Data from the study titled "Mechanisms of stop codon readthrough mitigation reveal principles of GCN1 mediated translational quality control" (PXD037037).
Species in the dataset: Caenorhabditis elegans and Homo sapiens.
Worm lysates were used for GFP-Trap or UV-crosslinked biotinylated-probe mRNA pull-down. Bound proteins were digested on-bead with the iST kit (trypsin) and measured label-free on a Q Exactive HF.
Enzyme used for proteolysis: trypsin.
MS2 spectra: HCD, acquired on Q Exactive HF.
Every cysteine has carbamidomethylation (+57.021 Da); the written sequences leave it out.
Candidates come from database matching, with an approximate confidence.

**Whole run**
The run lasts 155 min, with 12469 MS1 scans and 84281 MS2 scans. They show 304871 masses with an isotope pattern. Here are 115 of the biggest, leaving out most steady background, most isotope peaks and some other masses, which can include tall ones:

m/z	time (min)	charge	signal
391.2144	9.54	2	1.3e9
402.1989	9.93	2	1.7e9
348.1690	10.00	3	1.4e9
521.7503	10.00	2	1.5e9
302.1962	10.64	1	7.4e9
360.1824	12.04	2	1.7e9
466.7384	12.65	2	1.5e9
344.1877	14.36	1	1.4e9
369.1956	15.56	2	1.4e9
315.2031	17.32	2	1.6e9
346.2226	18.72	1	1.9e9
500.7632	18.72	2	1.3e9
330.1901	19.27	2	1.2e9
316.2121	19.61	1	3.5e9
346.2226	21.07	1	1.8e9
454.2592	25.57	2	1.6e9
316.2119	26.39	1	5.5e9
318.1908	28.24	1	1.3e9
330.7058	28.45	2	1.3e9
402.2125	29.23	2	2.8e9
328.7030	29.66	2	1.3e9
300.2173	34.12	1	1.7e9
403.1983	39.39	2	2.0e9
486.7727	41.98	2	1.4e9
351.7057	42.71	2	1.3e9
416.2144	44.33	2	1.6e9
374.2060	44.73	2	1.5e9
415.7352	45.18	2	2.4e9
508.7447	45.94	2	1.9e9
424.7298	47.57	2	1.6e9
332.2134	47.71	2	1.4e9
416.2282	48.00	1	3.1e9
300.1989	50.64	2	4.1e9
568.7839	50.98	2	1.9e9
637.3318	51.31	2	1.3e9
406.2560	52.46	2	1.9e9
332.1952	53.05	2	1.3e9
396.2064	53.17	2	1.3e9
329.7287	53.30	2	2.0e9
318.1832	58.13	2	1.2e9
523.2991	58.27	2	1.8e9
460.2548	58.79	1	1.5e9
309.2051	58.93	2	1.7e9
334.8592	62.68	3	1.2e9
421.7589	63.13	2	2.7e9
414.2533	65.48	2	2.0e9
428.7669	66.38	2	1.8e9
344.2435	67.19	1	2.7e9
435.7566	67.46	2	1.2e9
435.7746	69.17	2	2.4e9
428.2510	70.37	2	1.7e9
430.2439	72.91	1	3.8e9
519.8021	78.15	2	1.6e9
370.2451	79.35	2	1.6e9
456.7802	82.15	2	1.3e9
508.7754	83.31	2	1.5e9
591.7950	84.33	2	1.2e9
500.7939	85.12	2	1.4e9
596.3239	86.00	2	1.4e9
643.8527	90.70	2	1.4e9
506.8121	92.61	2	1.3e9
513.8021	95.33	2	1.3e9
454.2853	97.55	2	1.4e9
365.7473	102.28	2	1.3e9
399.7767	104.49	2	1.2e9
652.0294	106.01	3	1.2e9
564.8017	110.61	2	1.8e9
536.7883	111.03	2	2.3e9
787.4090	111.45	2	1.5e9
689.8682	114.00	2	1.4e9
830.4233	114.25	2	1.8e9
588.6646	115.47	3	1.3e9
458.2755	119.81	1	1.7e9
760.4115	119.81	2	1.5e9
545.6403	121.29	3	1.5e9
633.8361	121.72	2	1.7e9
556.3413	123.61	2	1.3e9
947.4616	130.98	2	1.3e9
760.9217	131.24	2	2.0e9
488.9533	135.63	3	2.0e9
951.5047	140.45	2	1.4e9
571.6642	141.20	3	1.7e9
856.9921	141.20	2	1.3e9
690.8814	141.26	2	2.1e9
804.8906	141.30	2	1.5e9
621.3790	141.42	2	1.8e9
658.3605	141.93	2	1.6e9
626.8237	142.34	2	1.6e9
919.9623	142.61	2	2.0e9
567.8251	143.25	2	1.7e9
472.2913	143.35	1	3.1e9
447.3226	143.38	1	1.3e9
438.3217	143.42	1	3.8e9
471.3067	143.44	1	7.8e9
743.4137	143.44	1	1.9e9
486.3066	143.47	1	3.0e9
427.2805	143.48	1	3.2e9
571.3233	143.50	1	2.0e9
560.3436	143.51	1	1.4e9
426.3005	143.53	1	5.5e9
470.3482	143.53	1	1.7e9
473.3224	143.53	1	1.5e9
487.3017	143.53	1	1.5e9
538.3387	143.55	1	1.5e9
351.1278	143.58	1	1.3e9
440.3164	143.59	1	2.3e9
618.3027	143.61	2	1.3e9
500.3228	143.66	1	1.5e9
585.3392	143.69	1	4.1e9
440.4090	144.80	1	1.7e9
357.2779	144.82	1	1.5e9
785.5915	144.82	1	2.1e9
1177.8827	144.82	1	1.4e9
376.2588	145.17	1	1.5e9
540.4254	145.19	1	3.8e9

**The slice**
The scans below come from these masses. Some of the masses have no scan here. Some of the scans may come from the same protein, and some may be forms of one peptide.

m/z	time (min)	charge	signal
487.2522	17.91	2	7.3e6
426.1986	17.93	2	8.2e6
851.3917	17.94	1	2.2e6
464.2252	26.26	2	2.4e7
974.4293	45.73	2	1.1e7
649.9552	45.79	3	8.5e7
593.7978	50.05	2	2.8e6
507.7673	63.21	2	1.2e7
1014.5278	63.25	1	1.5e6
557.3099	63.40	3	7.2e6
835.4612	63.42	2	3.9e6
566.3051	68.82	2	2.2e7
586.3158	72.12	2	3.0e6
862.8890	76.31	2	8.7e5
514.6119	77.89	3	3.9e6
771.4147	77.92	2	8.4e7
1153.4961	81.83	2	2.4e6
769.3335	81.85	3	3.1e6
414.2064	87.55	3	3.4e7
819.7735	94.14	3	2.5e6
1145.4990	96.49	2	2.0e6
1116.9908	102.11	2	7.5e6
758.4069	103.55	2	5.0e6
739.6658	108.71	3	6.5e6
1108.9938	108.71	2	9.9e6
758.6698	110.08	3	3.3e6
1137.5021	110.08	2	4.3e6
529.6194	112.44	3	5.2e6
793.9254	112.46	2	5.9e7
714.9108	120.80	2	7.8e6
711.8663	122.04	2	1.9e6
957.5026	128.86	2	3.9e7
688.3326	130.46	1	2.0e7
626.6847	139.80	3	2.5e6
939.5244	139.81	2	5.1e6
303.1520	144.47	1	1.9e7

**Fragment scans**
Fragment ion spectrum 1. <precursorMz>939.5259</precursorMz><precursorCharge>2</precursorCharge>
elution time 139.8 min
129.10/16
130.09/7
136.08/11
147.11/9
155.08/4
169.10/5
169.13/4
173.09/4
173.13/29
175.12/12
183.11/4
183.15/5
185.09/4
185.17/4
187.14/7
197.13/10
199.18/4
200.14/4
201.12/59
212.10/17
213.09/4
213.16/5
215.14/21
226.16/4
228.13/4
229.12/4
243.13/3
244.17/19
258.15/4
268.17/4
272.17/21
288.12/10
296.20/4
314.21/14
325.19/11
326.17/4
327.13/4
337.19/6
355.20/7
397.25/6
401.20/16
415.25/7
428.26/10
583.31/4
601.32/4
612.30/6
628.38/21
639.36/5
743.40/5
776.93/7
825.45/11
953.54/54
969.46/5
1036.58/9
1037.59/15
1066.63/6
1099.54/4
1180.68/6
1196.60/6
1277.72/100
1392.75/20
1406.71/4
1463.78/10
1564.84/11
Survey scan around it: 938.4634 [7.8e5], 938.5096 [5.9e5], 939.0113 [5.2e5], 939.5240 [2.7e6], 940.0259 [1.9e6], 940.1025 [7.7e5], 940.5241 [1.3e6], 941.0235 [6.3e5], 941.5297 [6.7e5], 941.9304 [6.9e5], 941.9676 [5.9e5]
Candidate: TVITADPNLPIDTVGVPR
Confidence: confident
From: DNA-directed RNA polymerase II subunit RPB1 (ama-1, P16356)
Identified fragments: 155.08: internal TA-H2O; 169.13: internal VP-CO; 173.09: internal TA; 173.13: a2; 175.12: y1; 183.11: b2-H2O; 185.09: internal DP-CO; 185.17: internal VI-CO; 187.14: internal IT-CO; 197.13: internal VP; 200.14: internal NL-CO; 201.12: b2; 212.10: internal PN; 213.09: internal DP; 213.16: internal VI; 215.14: internal IT; 228.13: internal NL; 229.12: internal ID; 258.15: internal TVG; 272.17: y2; 288.12: internal TAD; 296.20: b3-H2O; 314.21: b3; 325.19: internal PNL; 326.17: internal PID; 327.13: internal DPN; 397.25: b4-H2O; 401.20: internal ITAD; 415.25: b4; 428.26: y4; 583.31: b6-H2O; 601.32: b6; 628.38: y6; 639.36: y12^2; 743.40: y7; 953.54: y9; 1066.63: y10; 1180.68: y11; 1277.72: y12; 1392.75: y13; 1463.78: y14; 1564.84: y15

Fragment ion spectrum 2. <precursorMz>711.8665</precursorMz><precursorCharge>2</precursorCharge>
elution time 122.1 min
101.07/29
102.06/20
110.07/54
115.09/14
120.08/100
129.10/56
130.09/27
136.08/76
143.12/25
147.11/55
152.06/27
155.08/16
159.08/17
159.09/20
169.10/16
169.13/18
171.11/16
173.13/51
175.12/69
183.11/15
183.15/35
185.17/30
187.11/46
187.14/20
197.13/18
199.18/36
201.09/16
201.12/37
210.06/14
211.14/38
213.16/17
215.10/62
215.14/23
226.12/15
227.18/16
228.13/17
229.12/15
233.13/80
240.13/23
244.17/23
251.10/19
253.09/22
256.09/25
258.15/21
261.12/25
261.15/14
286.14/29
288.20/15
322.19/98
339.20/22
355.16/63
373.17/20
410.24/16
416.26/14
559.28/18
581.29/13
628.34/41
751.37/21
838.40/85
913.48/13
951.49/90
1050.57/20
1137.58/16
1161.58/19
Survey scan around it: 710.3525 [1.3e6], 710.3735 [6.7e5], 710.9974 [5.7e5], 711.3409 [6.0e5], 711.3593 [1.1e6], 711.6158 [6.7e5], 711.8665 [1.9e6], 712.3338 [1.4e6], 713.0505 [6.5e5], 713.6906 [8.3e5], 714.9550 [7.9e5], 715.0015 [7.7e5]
Candidate: VDASVLSSNLDFR
Confidence: confident
From: Tetratricopeptide repeat protein 28 (ags-3, Q19955)
Identified fragments: 120.08: Imm-F; 175.12: y1; 187.11: a2; 215.10: b2; 258.15: a3; 286.14: b3; 322.19: y2; 355.16: b4-H2O; 373.17: b4; 751.37: y6; 838.40: y7; 951.49: y8; 1050.57: y9; 1137.58: y10

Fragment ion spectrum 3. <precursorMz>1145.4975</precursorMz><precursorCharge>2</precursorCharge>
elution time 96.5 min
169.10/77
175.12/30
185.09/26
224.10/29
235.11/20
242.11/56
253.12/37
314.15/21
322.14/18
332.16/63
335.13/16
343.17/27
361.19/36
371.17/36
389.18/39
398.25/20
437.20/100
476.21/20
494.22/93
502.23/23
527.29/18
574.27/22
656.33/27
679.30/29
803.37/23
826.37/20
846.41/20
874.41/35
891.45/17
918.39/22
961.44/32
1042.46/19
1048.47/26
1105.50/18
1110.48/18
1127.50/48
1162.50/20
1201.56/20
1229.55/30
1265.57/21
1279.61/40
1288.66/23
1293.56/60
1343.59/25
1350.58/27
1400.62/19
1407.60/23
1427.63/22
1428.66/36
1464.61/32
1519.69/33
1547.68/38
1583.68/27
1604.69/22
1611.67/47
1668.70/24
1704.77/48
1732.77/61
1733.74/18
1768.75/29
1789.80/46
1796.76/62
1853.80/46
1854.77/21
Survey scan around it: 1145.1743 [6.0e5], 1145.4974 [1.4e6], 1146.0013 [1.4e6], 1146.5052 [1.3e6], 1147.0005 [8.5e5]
Candidate: RLQEEM(+15.99)ASSGGMGGGFGQGPSFS
Confidence: confident
From: Mitochondrial import inner membrane translocase subunit tim-13 (tin-13, O45319)
Identified fragments: 185.09: internal PS; 224.10: internal GPS-H2O; 235.11: y2-H2O; 242.11: internal GPS; 253.12: y2; 322.14: y3-H2O; 332.16: internal PSF; 389.18: internal GPSF; 398.25: b3; 437.20: y4; 476.21: y5-H2O; 494.22: y5; 527.29: b4; 656.33: b5; 679.30: y7; 803.37: b6; 826.37: y8; 846.41: a7; 874.41: b7; 918.39: b19-H2O^2; 961.44: b8; 1048.47: b9; 1105.50: b10; 1110.48: y12-H2O; 1162.50: b11; 1293.56: b12; 1343.59: b14-CH4SO; 1350.58: b13; 1400.62: b15-CH4SO; 1407.60: b14; 1464.61: b15; 1547.68: b16-CH4SO; 1611.67: b16; 1668.70: b17; 1732.77: b18-CH4SO; 1789.80: b19-CH4SO; 1796.76: b18; 1853.80: b19

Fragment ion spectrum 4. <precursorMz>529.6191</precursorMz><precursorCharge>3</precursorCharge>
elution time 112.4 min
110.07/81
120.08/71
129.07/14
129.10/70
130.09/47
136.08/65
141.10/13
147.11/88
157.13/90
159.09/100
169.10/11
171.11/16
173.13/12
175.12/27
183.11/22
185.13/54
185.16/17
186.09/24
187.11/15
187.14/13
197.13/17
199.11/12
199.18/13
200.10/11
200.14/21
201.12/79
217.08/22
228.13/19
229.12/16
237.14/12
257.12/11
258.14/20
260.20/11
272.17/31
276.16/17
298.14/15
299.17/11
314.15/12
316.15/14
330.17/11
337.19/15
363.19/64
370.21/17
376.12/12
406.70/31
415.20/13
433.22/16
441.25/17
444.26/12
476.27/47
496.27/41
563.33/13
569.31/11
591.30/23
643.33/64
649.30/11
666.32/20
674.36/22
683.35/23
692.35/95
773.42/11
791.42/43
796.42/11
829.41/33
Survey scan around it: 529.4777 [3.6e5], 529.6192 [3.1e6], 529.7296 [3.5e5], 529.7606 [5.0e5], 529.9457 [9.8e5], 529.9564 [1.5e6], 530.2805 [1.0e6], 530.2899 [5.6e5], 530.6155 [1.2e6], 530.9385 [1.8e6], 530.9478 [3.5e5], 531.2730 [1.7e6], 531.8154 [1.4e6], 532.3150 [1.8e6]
Candidate: ALANAQNLVTDISEK
Confidence: confident
From: Mitochondrial import inner membrane translocase subunit tim-13 (tin-13, O45319)
Identified fragments: 129.10: y1-H2O; 130.09: y1-NH3; 147.11: y1; 157.13: a2; 185.13: b2; 257.12: internal ANA; 258.14: y2-H2O; 276.16: y2; 298.14: internal VTD-H2O; 299.17: internal LAN; 314.15: internal NAQ; 316.15: internal VTD; 330.17: internal TDI; 363.19: y3; 370.21: b4; 441.25: b5; 476.27: y4; 569.31: b6; 591.30: y5; 666.32: b7-NH3; 683.35: b7; 692.35: y6; 791.42: y7; 796.42: b8

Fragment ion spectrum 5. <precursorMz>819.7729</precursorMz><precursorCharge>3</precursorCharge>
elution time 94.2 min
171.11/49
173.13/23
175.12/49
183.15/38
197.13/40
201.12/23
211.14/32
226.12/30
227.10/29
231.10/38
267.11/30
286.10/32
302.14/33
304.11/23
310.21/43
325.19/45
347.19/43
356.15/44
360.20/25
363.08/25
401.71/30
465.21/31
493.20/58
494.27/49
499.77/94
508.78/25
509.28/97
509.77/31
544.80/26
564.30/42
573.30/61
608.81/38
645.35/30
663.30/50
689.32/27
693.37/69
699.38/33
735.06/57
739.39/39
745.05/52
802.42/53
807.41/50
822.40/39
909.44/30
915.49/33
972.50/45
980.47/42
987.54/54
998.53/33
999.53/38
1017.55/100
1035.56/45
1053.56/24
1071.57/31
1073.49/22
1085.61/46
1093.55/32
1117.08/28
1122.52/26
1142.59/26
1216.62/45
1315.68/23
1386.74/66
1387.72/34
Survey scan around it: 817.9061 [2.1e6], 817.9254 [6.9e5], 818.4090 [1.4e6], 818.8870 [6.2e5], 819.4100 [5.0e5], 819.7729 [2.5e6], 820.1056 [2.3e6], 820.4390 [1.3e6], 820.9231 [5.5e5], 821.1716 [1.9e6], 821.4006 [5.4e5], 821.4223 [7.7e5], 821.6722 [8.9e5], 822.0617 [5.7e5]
Candidate: no reliable match

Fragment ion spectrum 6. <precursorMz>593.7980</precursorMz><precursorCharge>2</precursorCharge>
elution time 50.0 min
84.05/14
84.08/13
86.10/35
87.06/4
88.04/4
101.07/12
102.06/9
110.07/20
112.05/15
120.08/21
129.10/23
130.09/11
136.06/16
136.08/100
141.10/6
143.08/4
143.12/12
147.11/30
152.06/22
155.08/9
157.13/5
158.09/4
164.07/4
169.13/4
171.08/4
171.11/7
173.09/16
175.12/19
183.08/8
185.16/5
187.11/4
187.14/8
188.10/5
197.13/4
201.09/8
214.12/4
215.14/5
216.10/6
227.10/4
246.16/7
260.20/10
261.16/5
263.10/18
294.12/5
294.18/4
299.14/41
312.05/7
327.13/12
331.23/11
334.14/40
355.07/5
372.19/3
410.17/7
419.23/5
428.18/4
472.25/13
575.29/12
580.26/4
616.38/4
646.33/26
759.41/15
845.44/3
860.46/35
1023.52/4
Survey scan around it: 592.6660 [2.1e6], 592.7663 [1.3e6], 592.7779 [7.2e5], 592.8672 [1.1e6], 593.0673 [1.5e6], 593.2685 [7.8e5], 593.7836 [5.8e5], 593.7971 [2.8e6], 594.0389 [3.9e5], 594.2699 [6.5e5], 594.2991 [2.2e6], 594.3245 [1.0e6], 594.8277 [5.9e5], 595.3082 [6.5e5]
Candidate: YYTLANNATR
Confidence: confident
From: NadR/Ttd14 AAA domain-containing protein (unc-132, O01619)
Identified fragments: 86.10: Imm-L/I; 87.06: Imm-N; 136.08: Imm-Y; 158.09: y1-NH3; 175.12: y1; 299.14: a2; 327.13: b2; 410.17: b3-H2O; 428.18: b3; 575.29: y5; 646.33: y6; 759.41: y7; 860.46: y8; 1023.52: y9

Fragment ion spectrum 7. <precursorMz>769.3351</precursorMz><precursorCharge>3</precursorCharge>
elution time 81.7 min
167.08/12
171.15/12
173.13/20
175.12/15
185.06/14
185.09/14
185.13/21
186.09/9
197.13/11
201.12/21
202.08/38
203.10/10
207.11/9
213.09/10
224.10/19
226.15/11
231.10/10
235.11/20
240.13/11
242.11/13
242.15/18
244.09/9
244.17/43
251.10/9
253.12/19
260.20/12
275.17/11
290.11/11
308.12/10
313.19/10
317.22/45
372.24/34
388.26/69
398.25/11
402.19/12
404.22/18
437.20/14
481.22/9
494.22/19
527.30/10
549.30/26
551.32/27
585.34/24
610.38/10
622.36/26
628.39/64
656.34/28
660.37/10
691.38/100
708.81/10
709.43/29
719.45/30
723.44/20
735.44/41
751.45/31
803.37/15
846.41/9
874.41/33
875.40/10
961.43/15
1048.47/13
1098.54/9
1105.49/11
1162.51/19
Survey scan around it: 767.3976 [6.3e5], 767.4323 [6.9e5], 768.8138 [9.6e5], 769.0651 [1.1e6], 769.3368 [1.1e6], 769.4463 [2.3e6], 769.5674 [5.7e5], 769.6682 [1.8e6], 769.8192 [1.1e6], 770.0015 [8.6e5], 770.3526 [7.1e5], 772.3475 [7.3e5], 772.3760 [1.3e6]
Relative to scan 3, the neutral mass is about 16.00 Da heavier. The peaks in common include scan 3's b7, b8, b9, b10, b11, y2, y4 and y5.
Candidate: RLQEEM(+15.99)ASSGGM(+15.99)GGGFGQGPSFS
Confidence: confident
From: Mitochondrial import inner membrane translocase subunit tim-13 (tin-13, O45319)
Identified fragments: 235.11: y2-H2O; 253.12: y2; 398.25: b3; 402.19: b6^2; 437.20: y4; 481.22: b8^2; 494.22: y5; 527.30: b4; 656.34: b5; 803.37: b6; 846.41: a7; 874.41: b7; 961.43: b8; 1048.47: b9; 1105.49: b10; 1162.51: b11

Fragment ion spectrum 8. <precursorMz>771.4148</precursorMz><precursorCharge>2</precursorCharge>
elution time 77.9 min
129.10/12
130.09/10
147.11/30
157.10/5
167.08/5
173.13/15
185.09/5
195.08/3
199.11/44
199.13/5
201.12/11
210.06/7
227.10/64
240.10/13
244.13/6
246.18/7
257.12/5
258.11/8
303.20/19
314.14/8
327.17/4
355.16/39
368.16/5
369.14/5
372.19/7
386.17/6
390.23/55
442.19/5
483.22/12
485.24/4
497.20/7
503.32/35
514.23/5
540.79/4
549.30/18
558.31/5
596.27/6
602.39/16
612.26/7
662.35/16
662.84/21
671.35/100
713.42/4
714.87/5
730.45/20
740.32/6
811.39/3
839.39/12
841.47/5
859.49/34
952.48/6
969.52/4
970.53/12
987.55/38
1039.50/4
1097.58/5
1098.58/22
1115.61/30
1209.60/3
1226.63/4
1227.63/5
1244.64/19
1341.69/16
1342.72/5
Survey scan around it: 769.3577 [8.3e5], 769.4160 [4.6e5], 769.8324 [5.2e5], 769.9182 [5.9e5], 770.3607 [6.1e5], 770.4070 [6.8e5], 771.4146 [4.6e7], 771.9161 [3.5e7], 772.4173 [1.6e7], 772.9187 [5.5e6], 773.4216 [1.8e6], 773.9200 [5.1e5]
Candidate: LSPEQQEQVISGVK
Confidence: confident
From: Mitochondrial import inner membrane translocase subunit tim-13 (tin-13, O45319)
Identified fragments: 129.10: y1-H2O; 130.09: y1-NH3; 147.11: y1; 157.10: internal GV; 167.08: internal SP-H2O; 173.13: a2; 185.09: internal SP; 199.11: internal PE-CO; 201.12: b2; 227.10: internal PE; 240.10: internal EQ-H2O; 244.13: internal SGV; 246.18: y2; 257.12: internal QQ; 258.11: internal EQ; 303.20: y3; 314.14: internal SPE; 355.16: internal PEQ; 368.16: internal EQQ-H2O; 386.17: internal EQQ; 390.23: y4; 483.22: internal PEQQ; 485.24: internal QEQV; 503.32: y5; 514.23: internal QQEQ; 549.30: y10-H2O^2; 558.31: y10^2; 602.39: y6; 612.26: internal PEQQE; 662.35: y12-H2O^2; 662.84: y12-NH3^2; 671.35: y12^2; 713.42: y7-NH3; 714.87: y13^2; 730.45: y7; 740.32: internal PEQQEQ; 841.47: y8-H2O; 859.49: y8; 970.53: y9-NH3; 987.55: y9; 1039.50: b9; 1097.58: y10-H2O; 1098.58: y10-NH3; 1115.61: y10; 1226.63: y11-H2O; 1227.63: y11-NH3; 1244.64: y11; 1341.69: y12

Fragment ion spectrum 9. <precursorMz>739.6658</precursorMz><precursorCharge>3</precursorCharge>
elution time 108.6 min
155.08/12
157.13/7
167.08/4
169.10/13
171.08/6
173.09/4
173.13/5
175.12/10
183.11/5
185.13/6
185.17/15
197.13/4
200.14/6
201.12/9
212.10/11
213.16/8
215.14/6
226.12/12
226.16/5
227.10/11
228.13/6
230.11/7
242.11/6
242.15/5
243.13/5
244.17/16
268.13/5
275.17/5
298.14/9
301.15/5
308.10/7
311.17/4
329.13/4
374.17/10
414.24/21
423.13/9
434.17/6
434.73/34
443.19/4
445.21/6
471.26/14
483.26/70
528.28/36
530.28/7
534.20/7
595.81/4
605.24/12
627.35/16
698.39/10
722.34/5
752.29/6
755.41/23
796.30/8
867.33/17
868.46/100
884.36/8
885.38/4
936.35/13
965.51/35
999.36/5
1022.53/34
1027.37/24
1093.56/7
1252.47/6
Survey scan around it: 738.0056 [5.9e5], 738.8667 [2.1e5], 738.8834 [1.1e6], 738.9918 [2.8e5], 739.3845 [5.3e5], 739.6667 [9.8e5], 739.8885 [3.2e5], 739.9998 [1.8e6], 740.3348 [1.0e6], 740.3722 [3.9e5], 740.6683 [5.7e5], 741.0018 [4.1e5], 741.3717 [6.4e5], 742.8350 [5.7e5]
Candidate: APEFCFDCPAGPP(+15.99)GAVGGP(+15.99)GPK
Confidence: likely
From: Nematode cuticle collagen N-terminal domain-containing protein (col-179, O17642), if the peptide is right
Identified fragments: 155.08: internal GP; 169.10: b2; 171.08: internal P(+15.99)G; 226.12: internal PAG; 226.16: y2-H2O; 227.10: internal PE; 228.13: internal GAV; 242.11: internal P(+15.99)GA; 244.17: y2; 268.13: internal GPP(+15.99); 298.14: b3; 308.10: internal FC; 329.13: internal CPA; 374.17: internal PEF; 414.24: y4; 423.13: internal CFD; 434.73: y10^2; 445.21: b4; 471.26: y5; 483.26: y11^2; 528.28: y6; 534.20: internal PEFC; 595.81: y14^2; 605.24: b5; 627.35: y7; 698.39: y8; 755.41: y9; 796.30: internal PEFCFD; 867.33: b7; 868.46: y10; 965.51: y11; 1022.53: y12; 1027.37: b8; 1093.56: y13; 1252.47: b11

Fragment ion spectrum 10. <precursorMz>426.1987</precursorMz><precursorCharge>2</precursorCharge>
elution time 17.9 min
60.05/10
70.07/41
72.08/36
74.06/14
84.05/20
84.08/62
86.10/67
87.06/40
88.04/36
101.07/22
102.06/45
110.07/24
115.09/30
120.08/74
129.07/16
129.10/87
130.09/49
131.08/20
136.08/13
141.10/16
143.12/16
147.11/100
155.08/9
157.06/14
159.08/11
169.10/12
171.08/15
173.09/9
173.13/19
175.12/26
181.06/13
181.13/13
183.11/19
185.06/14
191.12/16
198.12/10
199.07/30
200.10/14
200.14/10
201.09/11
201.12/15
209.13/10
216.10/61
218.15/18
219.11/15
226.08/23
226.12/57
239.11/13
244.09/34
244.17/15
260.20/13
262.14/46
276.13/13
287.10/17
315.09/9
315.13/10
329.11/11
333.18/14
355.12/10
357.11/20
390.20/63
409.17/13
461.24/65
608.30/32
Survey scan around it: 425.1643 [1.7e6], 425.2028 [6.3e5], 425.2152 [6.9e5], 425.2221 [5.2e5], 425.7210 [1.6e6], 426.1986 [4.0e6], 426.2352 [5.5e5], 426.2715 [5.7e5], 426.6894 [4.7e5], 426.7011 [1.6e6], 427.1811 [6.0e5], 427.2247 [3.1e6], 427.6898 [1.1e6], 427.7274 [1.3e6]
Candidate: NEFAGADK
Confidence: confident
From: NadR/Ttd14 AAA domain-containing protein (unc-132, O01619)
Identified fragments: 84.05: Imm-E-H2O; 84.08: Imm-K-NH3; 87.06: a1; 88.04: Imm-D; 102.06: Imm-E; 120.08: Imm-F; 129.10: y1-H2O; 130.09: y1-NH3; 147.11: y1; 200.10: internal AGA; 216.10: a2; 226.08: b2-H2O; 244.09: b2; 262.14: y2; 315.13: internal AGAD; 333.18: y3; 390.20: y4; 461.24: y5; 608.30: y6

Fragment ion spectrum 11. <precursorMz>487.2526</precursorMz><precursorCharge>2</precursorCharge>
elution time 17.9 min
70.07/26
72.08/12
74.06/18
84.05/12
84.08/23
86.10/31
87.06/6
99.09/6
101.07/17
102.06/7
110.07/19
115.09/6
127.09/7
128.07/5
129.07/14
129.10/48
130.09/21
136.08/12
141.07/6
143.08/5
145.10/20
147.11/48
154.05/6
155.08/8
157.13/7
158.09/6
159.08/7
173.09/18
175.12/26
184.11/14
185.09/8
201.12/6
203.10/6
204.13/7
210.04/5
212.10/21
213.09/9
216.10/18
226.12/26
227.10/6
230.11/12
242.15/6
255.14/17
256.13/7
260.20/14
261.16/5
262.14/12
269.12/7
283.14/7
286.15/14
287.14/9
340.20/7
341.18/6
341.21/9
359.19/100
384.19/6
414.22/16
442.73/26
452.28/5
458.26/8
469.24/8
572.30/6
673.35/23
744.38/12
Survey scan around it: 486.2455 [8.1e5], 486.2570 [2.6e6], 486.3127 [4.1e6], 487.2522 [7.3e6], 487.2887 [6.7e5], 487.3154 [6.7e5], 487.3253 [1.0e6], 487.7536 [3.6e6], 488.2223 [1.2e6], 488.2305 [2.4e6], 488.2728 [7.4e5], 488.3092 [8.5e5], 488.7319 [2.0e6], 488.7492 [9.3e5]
Candidate: AGTATNVPDK
Confidence: confident
From: Sideroflexin-5 (sfxn-5, Q5FC79)
Identified fragments: 70.07: Imm-P; 72.08: Imm-V; 74.06: Imm-T; 84.08: Imm-K-NH3; 87.06: Imm-N; 101.07: a2; 129.07: b2; 129.10: y1-H2O; 130.09: y1-NH3; 141.07: internal GT-H2O; 145.10: internal TA-CO; 147.11: y1; 155.08: internal TA-H2O; 159.08: internal GT; 173.09: internal TA; 185.09: internal PD-CO; 212.10: b3-H2O; 213.09: internal PD; 216.10: internal TN; 230.11: b3; 262.14: y2; 269.12: internal ATN-H2O; 283.14: b4-H2O; 287.14: internal ATN; 341.18: y3-H2O; 359.19: y3; 384.19: b5-H2O; 414.22: y8-H2O^2; 442.73: y9-H2O^2; 458.26: y4; 572.30: y5; 673.35: y6; 744.38: y7

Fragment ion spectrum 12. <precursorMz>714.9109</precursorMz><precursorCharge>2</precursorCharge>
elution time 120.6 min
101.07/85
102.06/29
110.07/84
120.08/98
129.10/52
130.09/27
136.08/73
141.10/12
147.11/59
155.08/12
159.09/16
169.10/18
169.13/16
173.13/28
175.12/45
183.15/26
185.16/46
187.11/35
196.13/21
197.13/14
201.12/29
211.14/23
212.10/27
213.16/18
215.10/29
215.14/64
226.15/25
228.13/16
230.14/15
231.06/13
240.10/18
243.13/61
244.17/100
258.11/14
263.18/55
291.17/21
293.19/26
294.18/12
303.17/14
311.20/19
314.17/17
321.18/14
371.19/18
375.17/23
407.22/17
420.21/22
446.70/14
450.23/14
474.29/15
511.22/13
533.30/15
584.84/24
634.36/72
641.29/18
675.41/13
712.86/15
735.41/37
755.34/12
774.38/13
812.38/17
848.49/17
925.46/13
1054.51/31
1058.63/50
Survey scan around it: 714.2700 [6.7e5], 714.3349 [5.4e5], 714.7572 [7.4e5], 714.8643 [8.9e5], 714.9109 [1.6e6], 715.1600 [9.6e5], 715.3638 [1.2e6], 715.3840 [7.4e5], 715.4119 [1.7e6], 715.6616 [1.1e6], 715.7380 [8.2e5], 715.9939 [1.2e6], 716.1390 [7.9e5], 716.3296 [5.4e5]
Candidate: LEQPLLTPNYLK
Confidence: confident
From: GRAM domain-containing protein (C18B2.4, Q18075)
Identified fragments: 101.07: Imm-Q; 102.06: Imm-E; 129.10: y1-H2O; 130.09: y1-NH3; 136.08: Imm-Y; 147.11: y1; 215.14: a2; 243.13: b2; 371.19: b3; 375.17: internal PNY; 584.84: y10-H2O^2; 634.36: y5; 735.41: y6; 848.49: y7; 1058.63: y9

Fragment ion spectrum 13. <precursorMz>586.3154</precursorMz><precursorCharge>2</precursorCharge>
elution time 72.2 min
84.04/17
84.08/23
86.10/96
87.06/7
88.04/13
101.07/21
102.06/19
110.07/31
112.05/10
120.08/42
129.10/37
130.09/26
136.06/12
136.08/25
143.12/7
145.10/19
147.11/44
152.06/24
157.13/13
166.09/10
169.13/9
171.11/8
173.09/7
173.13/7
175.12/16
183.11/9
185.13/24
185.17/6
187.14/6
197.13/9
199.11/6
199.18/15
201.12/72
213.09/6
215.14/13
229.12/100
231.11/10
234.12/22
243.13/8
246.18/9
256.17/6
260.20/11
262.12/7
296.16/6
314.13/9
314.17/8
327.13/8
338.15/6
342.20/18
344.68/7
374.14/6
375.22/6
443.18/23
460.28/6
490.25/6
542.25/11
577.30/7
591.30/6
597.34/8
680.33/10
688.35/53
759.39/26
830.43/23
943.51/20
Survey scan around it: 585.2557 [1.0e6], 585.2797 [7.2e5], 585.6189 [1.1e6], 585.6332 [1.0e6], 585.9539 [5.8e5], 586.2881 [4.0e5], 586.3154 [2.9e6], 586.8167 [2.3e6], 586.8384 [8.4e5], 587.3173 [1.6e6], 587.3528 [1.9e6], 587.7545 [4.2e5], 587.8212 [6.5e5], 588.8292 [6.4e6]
Candidate: VELAAPTDEVK
Confidence: confident
From: Bestrophin homolog 17 (best-17, Q22566)
Identified fragments: 84.04: Imm-E-H2O; 84.08: Imm-K-NH3; 86.10: Imm-L/I; 88.04: Imm-D; 102.06: Imm-E; 129.10: y1-H2O; 130.09: y1-NH3; 147.11: y1; 157.13: internal LA-CO; 171.11: internal PT-CO; 185.13: internal LA; 199.11: internal PT; 201.12: a2; 215.14: internal EL-CO; 229.12: b2; 243.13: internal EL; 246.18: y2; 256.17: internal LAA; 296.16: internal ELA-H2O; 314.13: internal PTD; 314.17: internal ELA; 342.20: b3; 344.68: y6^2; 375.22: y3; 443.18: internal PTDE; 490.25: y4; 542.25: internal PTDEV; 577.30: prec-H2O^2; 591.30: y5; 688.35: y6; 759.39: y7; 830.43: y8; 943.51: y9

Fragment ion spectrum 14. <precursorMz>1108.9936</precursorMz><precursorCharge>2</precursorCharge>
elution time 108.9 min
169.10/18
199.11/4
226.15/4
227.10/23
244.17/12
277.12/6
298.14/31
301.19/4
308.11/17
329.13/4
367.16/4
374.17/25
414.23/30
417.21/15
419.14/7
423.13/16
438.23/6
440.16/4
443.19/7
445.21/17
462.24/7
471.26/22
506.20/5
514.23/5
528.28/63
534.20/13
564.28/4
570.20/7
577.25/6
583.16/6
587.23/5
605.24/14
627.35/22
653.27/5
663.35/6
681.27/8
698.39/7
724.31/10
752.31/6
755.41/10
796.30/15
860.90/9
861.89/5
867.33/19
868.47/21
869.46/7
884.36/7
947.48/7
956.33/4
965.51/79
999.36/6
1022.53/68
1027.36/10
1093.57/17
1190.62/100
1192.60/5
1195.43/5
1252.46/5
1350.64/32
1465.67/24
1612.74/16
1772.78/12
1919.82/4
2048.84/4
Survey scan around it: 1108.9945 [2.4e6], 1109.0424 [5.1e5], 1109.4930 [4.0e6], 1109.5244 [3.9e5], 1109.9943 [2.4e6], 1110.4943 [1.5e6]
Candidate: APEFCFDCPAGPP(+15.99)GAVGGP(+15.99)GPK
Confidence: likely
From: Nematode cuticle collagen N-terminal domain-containing protein (col-179, O17642), if the peptide is right
Identified fragments: 169.10: b2; 199.11: internal PE-CO; 226.15: y2-H2O; 227.10: internal PE; 244.17: y2; 277.12: internal EF; 298.14: b3; 301.19: y3; 308.11: internal FC; 329.13: internal CPA; 374.17: internal PEF; 414.23: y4; 417.21: a4; 423.13: internal CFD; 438.23: internal PP(+15.99)GAV; 445.21: b4; 471.26: y5; 528.28: y6; 534.20: internal PEFC; 570.20: internal FCFD; 577.25: a5; 583.16: internal CFDC; 587.23: b5-H2O; 605.24: b5; 627.35: y7; 681.27: internal PEFCF; 698.39: y8; 724.31: a6; 752.31: b6; 755.41: y9; 796.30: internal PEFCFD; 867.33: b7; 965.51: y11; 1022.53: y12; 1027.36: b8; 1093.57: y13; 1190.62: y14; 1350.64: y15; 1465.67: y16; 1612.74: y17; 1772.78: y18

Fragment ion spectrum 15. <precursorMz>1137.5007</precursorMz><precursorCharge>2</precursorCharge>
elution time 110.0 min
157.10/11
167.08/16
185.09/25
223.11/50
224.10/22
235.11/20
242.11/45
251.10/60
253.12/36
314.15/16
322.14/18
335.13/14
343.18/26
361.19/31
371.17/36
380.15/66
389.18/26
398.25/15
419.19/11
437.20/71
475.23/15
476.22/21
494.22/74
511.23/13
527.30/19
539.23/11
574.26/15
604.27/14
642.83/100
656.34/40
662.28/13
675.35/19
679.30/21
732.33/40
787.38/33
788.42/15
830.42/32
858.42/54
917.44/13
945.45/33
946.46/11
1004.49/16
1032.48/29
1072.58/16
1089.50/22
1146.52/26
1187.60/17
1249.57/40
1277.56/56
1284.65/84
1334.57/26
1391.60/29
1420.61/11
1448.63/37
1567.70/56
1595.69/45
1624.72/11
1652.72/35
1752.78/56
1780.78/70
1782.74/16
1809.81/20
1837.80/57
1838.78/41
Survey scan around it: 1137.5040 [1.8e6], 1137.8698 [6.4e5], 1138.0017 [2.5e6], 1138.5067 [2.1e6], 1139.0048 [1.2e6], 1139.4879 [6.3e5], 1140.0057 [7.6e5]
Compared with scan 3, this peptide measures about 15.99 Da lighter. Shared peaks include that scan's b3, b4, b5, y2, y4, y5 and y7. Moved by the same mass: that scan's b6 to 787.38, b7 to 858.42, b8 to 945.45, b9 to 1032.48, b10 to 1089.50.
Candidate: RLQEEMASSGGMGGGFGQGPSFS
Confidence: confident
From: Mitochondrial import inner membrane translocase subunit tim-13 (tin-13, O45319)
Identified fragments: 157.10: internal PS-CO; 167.08: internal PS-H2O; 185.09: internal PS; 224.10: internal GPS-H2O; 235.11: y2-H2O; 242.11: internal GPS; 253.12: y2; 322.14: y3-H2O; 389.18: internal GPSF; 398.25: b3; 419.19: y4-H2O; 437.20: y4; 476.22: y5-H2O; 494.22: y5; 527.30: b4; 604.27: y6-H2O; 656.34: b5; 662.28: y7-NH3; 679.30: y7; 787.38: b6; 830.42: a7; 858.42: b7; 945.45: b8; 1004.49: a9; 1032.48: b9; 1089.50: b10; 1146.52: b11; 1249.57: a12; 1277.56: b12; 1334.57: b13; 1391.60: b14; 1448.63: b15; 1567.70: a16; 1595.69: b16; 1624.72: a17; 1652.72: b17; 1752.78: a18; 1780.78: b18; 1809.81: a19; 1837.80: b19

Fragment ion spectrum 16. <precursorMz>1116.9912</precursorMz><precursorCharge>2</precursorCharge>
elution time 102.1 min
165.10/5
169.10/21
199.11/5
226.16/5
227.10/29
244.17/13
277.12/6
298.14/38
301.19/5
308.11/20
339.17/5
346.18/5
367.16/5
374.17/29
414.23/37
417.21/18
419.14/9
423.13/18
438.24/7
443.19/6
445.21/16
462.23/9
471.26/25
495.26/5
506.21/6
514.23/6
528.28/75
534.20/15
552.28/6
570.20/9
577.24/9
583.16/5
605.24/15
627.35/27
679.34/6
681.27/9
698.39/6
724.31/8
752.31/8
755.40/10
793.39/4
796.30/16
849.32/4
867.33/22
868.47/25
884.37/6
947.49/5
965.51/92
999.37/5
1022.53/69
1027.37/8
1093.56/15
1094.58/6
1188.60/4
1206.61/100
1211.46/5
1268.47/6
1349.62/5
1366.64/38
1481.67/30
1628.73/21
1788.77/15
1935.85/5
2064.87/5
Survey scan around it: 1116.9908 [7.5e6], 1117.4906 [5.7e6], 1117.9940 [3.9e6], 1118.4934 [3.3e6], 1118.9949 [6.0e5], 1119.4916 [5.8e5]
Candidate: APEFCFDCP(+15.99)AGPP(+15.99)GAVGGP(+15.99)GPK
Confidence: likely
From: Nematode cuticle collagen N-terminal domain-containing protein (col-179, O17642), if the peptide is right
Identified fragments: 169.10: b2; 199.11: internal PE-CO; 226.16: y2-H2O; 227.10: internal PE; 244.17: y2; 277.12: internal EF; 298.14: b3; 301.19: y3; 308.11: internal FC; 339.17: internal P(+15.99)AGP; 374.17: internal PEF; 414.23: y4; 417.21: a4; 423.13: internal CFD; 438.24: internal PP(+15.99)GAV; 445.21: b4; 471.26: y5; 495.26: internal PP(+15.99)GAVG; 528.28: y6; 534.20: internal PEFC; 570.20: internal FCFD; 577.24: a5; 583.16: internal CFDC; 605.24: b5; 627.35: y7; 681.27: internal PEFCF; 698.39: y8; 724.31: a6; 752.31: b6; 755.40: y9; 796.30: internal PEFCFD; 849.32: b7-H2O; 867.33: b7; 965.51: y11; 999.37: a8; 1022.53: y12; 1027.37: b8; 1093.56: y13; 1206.61: y14; 1268.47: b11; 1349.62: y15-NH3; 1366.64: y15; 1481.67: y16; 1628.73: y17; 1788.77: y18; 1935.85: y19; 2064.87: y20

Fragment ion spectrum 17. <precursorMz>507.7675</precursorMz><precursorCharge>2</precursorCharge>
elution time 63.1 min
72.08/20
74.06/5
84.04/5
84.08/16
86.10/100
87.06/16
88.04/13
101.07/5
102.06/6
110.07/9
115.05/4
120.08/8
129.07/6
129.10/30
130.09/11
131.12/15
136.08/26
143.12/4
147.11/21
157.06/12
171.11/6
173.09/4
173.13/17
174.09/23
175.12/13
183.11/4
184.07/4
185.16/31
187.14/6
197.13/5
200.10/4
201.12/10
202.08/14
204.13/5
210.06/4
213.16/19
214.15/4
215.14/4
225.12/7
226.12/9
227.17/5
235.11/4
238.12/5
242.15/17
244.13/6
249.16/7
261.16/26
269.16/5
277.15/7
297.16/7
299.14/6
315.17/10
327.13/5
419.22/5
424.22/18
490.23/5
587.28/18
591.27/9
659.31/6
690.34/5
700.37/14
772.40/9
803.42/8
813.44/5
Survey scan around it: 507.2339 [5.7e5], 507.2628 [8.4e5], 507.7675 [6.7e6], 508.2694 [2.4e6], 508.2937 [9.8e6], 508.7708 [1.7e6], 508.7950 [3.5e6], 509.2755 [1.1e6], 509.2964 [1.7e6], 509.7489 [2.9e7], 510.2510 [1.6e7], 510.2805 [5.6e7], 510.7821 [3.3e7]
Candidate: NSLLYYNK
Confidence: confident
From: Sideroflexin-5 (sfxn-5, Q5FC79)
Identified fragments: 84.08: Imm-K-NH3; 86.10: Imm-L/I; 87.06: a1; 129.10: y1-H2O; 130.09: y1-NH3; 136.08: Imm-Y; 147.11: y1; 173.13: internal SL-CO; 174.09: a2; 183.11: internal SL-H2O; 184.07: b2-H2O; 201.12: internal SL; 202.08: b2; 227.17: internal LL; 244.13: y2-NH3; 249.16: internal LY-CO; 261.16: y2; 277.15: internal LY; 297.16: b3-H2O; 299.14: internal YY-CO; 315.17: b3; 327.13: internal YY; 424.22: y3; 587.28: y4; 700.37: y5; 813.44: y6

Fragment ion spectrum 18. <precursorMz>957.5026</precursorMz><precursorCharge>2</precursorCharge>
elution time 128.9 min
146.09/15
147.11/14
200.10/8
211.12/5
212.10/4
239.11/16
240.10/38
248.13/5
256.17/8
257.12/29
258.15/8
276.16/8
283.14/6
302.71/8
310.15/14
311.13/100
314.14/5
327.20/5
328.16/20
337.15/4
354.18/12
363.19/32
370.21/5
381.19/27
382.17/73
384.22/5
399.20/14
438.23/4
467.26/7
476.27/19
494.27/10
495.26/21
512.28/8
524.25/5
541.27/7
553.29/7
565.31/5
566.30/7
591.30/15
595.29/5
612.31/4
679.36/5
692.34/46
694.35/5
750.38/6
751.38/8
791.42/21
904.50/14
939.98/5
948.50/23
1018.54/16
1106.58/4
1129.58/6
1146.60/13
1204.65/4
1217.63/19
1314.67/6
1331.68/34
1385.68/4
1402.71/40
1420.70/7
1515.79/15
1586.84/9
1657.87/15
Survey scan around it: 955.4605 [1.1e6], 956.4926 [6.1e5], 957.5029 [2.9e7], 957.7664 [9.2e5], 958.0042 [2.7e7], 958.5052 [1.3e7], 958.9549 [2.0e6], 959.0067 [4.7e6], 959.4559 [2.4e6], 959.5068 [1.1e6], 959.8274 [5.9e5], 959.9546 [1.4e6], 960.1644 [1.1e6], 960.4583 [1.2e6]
Relative to scan 4, this peptide measures about 327.16 Da heavier. The peaks in common include scan 4's y1, y2, y3, y4, y5, y6 and y7. Shifted by that mass: scan 4's b2 to 512.28 (b5 here).
Candidate: QQAALANAQNLVTDISEK
Confidence: confident
From: Mitochondrial import inner membrane translocase subunit tim-13 (tin-13, O45319)
Identified fragments: 147.11: y1; 200.10: internal QA; 239.11: b2-H2O; 240.10: b2-NH3; 256.17: internal AAL; 257.12: b2; 258.15: y2-H2O; 276.16: y2; 310.15: b3-H2O; 311.13: b3-NH3; 314.14: internal NAQ; 327.20: internal NLV; 328.16: b3; 363.19: y3; 370.21: internal ALAN; 381.19: b4-H2O; 382.17: b4-NH3; 384.22: internal QAAL; 399.20: b4; 476.27: y4; 494.27: b5-H2O; 495.26: b5-NH3; 512.28: b5; 565.31: b6-H2O; 566.30: b6-NH3; 591.30: y5; 679.36: b7-H2O; 692.34: y6; 750.38: b8-H2O; 751.38: b8-NH3; 791.42: y7; 904.50: y8; 948.50: prec-H2O^2; 1018.54: y9; 1129.58: y10-NH3; 1146.60: y10; 1204.65: b12-H2O; 1217.63: y11; 1314.67: y12-NH3; 1331.68: y12; 1385.68: y13-NH3; 1402.71: y13; 1420.70: b14-H2O; 1515.79: y14; 1586.84: y15; 1657.87: y16

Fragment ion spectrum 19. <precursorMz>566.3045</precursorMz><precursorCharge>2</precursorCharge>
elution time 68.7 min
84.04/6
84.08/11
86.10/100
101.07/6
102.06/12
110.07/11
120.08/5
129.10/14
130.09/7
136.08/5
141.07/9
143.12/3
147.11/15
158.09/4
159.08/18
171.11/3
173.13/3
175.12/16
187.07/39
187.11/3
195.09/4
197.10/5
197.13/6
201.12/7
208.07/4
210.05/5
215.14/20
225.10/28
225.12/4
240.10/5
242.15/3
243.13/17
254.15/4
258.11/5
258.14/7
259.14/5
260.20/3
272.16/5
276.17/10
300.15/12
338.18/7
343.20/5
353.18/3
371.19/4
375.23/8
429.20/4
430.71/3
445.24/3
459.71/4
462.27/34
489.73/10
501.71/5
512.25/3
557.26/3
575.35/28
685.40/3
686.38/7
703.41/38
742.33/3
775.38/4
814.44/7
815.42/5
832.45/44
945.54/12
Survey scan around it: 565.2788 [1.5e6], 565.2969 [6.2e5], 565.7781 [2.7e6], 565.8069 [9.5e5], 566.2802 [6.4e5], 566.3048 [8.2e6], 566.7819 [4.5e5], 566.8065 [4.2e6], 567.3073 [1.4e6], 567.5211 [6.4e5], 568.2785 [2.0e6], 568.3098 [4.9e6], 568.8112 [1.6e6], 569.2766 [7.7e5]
Candidate: GEIEQLSVTR
Confidence: confident
From: Nematode cuticle collagen N-terminal domain-containing protein (col-179, O17642)
Identified fragments: 84.04: Imm-E-H2O; 86.10: Imm-L/I; 101.07: Imm-Q; 102.06: Imm-E; 158.09: y1-NH3; 159.08: a2; 173.13: internal LS-CO; 175.12: y1; 187.07: b2; 187.11: internal SV; 201.12: internal LS; 215.14: internal EI-CO; 225.12: internal EI-H2O; 240.10: internal EQ-H2O; 242.15: internal QL; 243.13: internal EI; 258.11: internal EQ; 259.14: y2-NH3; 272.16: a3; 276.17: y2; 300.15: b3; 343.20: y6-H2O^2; 375.23: y3; 429.20: b4; 445.24: y4-NH3; 462.27: y4; 557.26: b5; 575.35: y5; 685.40: y6-H2O; 686.38: y6-NH3; 703.41: y6; 814.44: y7-H2O; 815.42: y7-NH3; 832.45: y7; 945.54: y8

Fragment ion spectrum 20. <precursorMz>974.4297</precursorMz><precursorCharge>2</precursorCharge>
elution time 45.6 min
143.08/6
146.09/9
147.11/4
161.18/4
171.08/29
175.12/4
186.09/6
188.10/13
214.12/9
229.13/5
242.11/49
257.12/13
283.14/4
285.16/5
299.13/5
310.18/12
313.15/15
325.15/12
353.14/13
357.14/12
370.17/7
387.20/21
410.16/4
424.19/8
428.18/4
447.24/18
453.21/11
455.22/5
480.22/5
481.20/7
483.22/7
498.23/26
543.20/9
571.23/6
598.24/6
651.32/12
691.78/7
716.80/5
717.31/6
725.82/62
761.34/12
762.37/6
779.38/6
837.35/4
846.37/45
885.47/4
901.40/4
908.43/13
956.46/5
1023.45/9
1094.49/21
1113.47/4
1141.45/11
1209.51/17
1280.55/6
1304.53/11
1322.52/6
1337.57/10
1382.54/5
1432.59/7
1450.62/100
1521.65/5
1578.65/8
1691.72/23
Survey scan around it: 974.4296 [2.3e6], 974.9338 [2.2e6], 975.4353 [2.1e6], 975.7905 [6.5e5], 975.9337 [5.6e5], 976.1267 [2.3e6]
Candidate: AGQP(+15.99)GAP(+15.99)GADADEQGFHYK
Confidence: probable
From: Nematode cuticle collagen N-terminal domain-containing protein (col-179, O17642)
Identified fragments: 143.08: internal P(+15.99)G-CO; 147.11: y1; 171.08: internal P(+15.99)G; 186.09: internal GQ; 214.12: internal QP(+15.99)-CO; 229.13: a3; 242.11: internal QP(+15.99); 257.12: b3; 299.13: internal GQP(+15.99); 310.18: y2; 313.15: internal AP(+15.99)GA; 353.14: b4-NH3; 357.14: internal P(+15.99)GAD; 370.17: b4; 410.16: b5-NH3; 428.18: internal P(+15.99)GADA; 447.24: y3; 480.22: b6-H2O; 481.20: b6-NH3; 483.22: internal P(+15.99)GAP(+15.99)GA; 498.23: b6; 543.20: internal P(+15.99)GADAD; 651.32: y5; 717.31: y13-NH3^2; 725.82: y13^2; 761.34: y14^2; 762.37: y6-NH3; 779.38: y6; 846.37: y16^2; 901.40: y17-H2O^2; 908.43: y7; 1023.45: y8; 1094.49: y9; 1209.51: y10; 1280.55: y11; 1337.57: y12; 1450.62: y13; 1521.65: y14; 1691.72: y16

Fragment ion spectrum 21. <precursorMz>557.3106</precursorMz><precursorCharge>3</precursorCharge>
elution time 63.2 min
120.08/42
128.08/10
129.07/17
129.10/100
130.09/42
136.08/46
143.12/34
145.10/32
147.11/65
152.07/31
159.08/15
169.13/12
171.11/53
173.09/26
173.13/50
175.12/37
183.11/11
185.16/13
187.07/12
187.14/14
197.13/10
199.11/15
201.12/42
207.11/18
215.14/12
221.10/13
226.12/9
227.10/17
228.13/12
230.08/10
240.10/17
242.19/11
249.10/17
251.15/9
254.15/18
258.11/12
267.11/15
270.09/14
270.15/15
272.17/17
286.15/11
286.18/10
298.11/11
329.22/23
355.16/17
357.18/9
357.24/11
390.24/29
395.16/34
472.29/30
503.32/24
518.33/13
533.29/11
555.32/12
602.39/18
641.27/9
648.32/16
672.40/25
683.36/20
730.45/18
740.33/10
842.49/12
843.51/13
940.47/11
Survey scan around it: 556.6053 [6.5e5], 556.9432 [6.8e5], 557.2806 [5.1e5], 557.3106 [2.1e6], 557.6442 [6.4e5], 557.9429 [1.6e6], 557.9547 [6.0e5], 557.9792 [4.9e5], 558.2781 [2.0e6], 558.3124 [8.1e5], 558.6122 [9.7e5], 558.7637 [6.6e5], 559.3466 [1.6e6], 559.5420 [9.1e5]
Relative to scan 8, the neutral mass is about 128.09 Da heavier. The peaks in common include scan 8's y1, y4, y5, y6 and y7. Shifted by that mass: scan 8's b2 to 329.22 (b3 here).
Candidate: KLSPEQQEQVISGVK
Confidence: confident
From: Mitochondrial import inner membrane translocase subunit tim-13 (tin-13, O45319)
Identified fragments: 129.10: y1-H2O; 130.09: y1-NH3; 147.11: y1; 242.19: b2; 286.18: y3-NH3; 329.22: b3; 355.16: internal PEQ; 357.18: internal EQV; 390.24: y4; 503.32: y5; 555.32: b5; 602.39: y6; 683.36: b6; 730.45: y7; 940.47: b8

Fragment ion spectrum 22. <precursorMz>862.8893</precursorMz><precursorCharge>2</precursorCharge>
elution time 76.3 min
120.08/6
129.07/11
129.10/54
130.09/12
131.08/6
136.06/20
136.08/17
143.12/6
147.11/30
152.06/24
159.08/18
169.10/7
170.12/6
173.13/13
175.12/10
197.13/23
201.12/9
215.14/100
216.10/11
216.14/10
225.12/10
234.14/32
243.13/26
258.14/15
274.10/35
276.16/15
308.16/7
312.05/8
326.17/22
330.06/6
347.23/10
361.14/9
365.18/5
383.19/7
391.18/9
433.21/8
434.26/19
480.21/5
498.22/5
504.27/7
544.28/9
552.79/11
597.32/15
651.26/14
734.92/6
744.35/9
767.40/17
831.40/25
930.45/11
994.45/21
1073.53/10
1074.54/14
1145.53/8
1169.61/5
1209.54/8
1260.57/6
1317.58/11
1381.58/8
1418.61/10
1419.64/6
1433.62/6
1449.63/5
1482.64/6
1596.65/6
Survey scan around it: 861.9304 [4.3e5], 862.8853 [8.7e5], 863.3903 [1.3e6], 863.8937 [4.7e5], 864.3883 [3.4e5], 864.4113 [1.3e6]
Candidate: EITGDSQYSM(+15.99)YSLSK
Confidence: confident
From: NadR/Ttd14 AAA domain-containing protein (unc-132, O01619)
Identified fragments: 129.10: y1-H2O; 130.09: y1-NH3; 131.08: internal TG-CO; 136.08: Imm-Y; 147.11: y1; 159.08: internal TG; 173.13: internal SL-CO; 201.12: internal SL; 215.14: a2; 216.10: internal SQ; 225.12: b2-H2O; 234.14: y2; 243.13: b2; 274.10: internal TGD; 326.17: b3-H2O; 347.23: y3; 361.14: internal TGDS; 383.19: b4-H2O; 434.26: y4; 498.22: b5-H2O; 597.32: y5; 744.35: y6; 767.40: y7-CH4SO; 831.40: y7; 994.45: y8; 1209.54: y10; 1260.57: y11-CH4SO; 1482.64: y13

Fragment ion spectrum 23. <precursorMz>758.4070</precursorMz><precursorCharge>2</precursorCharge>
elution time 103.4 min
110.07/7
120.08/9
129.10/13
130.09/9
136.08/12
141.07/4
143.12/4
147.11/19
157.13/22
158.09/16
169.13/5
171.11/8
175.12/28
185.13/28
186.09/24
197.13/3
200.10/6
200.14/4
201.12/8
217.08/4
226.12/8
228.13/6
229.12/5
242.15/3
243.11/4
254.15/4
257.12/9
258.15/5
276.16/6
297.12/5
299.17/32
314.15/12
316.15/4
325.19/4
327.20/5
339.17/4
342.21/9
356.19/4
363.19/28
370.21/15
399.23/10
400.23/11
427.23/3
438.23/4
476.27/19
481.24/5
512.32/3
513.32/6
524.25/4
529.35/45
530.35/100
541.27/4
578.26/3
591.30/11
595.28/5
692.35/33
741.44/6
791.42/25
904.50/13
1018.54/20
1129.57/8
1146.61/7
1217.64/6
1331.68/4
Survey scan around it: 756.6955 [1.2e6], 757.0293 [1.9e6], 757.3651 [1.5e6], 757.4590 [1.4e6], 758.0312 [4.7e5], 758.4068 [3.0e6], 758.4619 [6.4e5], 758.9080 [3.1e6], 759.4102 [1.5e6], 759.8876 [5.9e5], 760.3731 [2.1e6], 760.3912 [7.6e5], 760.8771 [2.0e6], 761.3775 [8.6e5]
Relative to scan 4, the neutral mass is about 71.04 Da lighter. The peaks in common include scan 4's y1, y2, y3, y4, y5, y6 and y7. Moved by the same mass: that scan's b4 to 299.17 (b3 here), b5 to 370.21 (b4 here).
Candidate: LANAQNLVTDISEK
Confidence: confident
From: Mitochondrial import inner membrane translocase subunit tim-13 (tin-13, O45319)
Identified fragments: 129.10: y1-H2O; 130.09: y1-NH3; 147.11: y1; 157.13: a2; 158.09: internal AN-CO; 185.13: b2; 186.09: internal AN; 200.10: internal AQ; 200.14: internal NL-CO; 201.12: internal VT; 217.08: internal TD; 228.13: internal NL; 229.12: internal DI; 257.12: internal ANA; 258.15: y2-H2O; 276.16: y2; 299.17: b3; 314.15: internal NAQ; 316.15: internal VTD; 327.20: internal NLV; 342.21: a4; 356.19: internal QNL; 363.19: y3; 370.21: b4; 427.23: internal AQNL; 476.27: y4; 481.24: b5-NH3; 591.30: y5; 595.28: b6-NH3; 692.35: y6; 791.42: y7; 904.50: y8; 1018.54: y9; 1129.57: y10-NH3; 1146.61: y10; 1217.64: y11; 1331.68: y12

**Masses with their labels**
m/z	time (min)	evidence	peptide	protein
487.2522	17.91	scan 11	AGTATNVPDK	sfxn-5
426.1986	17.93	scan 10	NEFAGADK	unc-132
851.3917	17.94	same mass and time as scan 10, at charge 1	NEFAGADK	unc-132
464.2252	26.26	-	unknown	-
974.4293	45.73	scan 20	AGQP(+15.99)GAP(+15.99)GADADEQGFHYK	col-179
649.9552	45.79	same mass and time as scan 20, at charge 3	AGQP(+15.99)GAP(+15.99)GADADEQGFHYK	col-179
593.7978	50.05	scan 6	YYTLANNATR	unc-132
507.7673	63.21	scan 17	NSLLYYNK	sfxn-5
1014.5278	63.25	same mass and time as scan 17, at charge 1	NSLLYYNK	sfxn-5
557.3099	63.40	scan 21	KLSPEQQEQVISGVK	tin-13
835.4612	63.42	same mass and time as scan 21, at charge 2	KLSPEQQEQVISGVK	tin-13
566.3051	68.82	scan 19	GEIEQLSVTR	col-179
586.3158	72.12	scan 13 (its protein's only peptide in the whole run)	VELAAPTDEVK	best-17 (rests on one peptide)
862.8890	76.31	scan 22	EITGDSQYSM(+15.99)YSLSK	unc-132
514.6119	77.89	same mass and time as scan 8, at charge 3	LSPEQQEQVISGVK	tin-13
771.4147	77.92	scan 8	LSPEQQEQVISGVK	tin-13
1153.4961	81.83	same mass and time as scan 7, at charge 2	RLQEEM(+15.99)ASSGGM(+15.99)GGGFGQGPSFS	tin-13
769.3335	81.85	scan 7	RLQEEM(+15.99)ASSGGM(+15.99)GGGFGQGPSFS	tin-13
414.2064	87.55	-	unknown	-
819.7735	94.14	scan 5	unknown	-
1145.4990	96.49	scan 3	RLQEEM(+15.99)ASSGGMGGGFGQGPSFS	tin-13
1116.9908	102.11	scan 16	APEFCFDCP(+15.99)AGPP(+15.99)GAVGGP(+15.99)GPK (uncertain)	col-179, if the peptide is right
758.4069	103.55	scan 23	LANAQNLVTDISEK	tin-13
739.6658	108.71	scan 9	APEFCFDCPAGPP(+15.99)GAVGGP(+15.99)GPK (uncertain)	col-179, if the peptide is right
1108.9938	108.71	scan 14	APEFCFDCPAGPP(+15.99)GAVGGP(+15.99)GPK (uncertain)	col-179, if the peptide is right
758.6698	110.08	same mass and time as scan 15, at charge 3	RLQEEMASSGGMGGGFGQGPSFS	tin-13
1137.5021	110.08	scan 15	RLQEEMASSGGMGGGFGQGPSFS	tin-13
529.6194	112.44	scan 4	ALANAQNLVTDISEK	tin-13
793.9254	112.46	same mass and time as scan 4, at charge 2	ALANAQNLVTDISEK	tin-13
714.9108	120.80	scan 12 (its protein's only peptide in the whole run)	LEQPLLTPNYLK	C18B2.4 (rests on one peptide)
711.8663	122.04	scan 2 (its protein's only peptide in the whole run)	VDASVLSSNLDFR	ags-3 (rests on one peptide)
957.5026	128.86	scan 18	QQAALANAQNLVTDISEK	tin-13
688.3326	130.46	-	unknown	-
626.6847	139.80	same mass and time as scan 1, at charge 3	TVITADPNLPIDTVGVPR	ama-1
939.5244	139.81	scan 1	TVITADPNLPIDTVGVPR	ama-1
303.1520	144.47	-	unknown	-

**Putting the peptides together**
- Scans 3, 4, 7, 8, 15, 18, 21 and 23: 6 peptides of Mitochondrial import inner membrane translocase subunit tim-13 (tin-13, O45319). These scans cover residues 12-44 and 86-108 of its 108 residues.
- Scans 6, 10 and 22: 3 peptides of NadR/Ttd14 AAA domain-containing protein (unc-132, O01619). These scans cover residues 246-255, 468-482 and 490-497 of its 501 residues.
- Scans 11 and 17: 2 peptides of Sideroflexin-5 (sfxn-5, Q5FC79). These scans cover residues 63-72 and 322-329 of its 331 residues.
- Scans 19 and 20: 2 peptides of Nematode cuticle collagen N-terminal domain-containing protein (col-179, O17642). These scans cover residues 65-74 and 113-131 of its 283 residues. Scans 9, 14 and 16 may belong here too.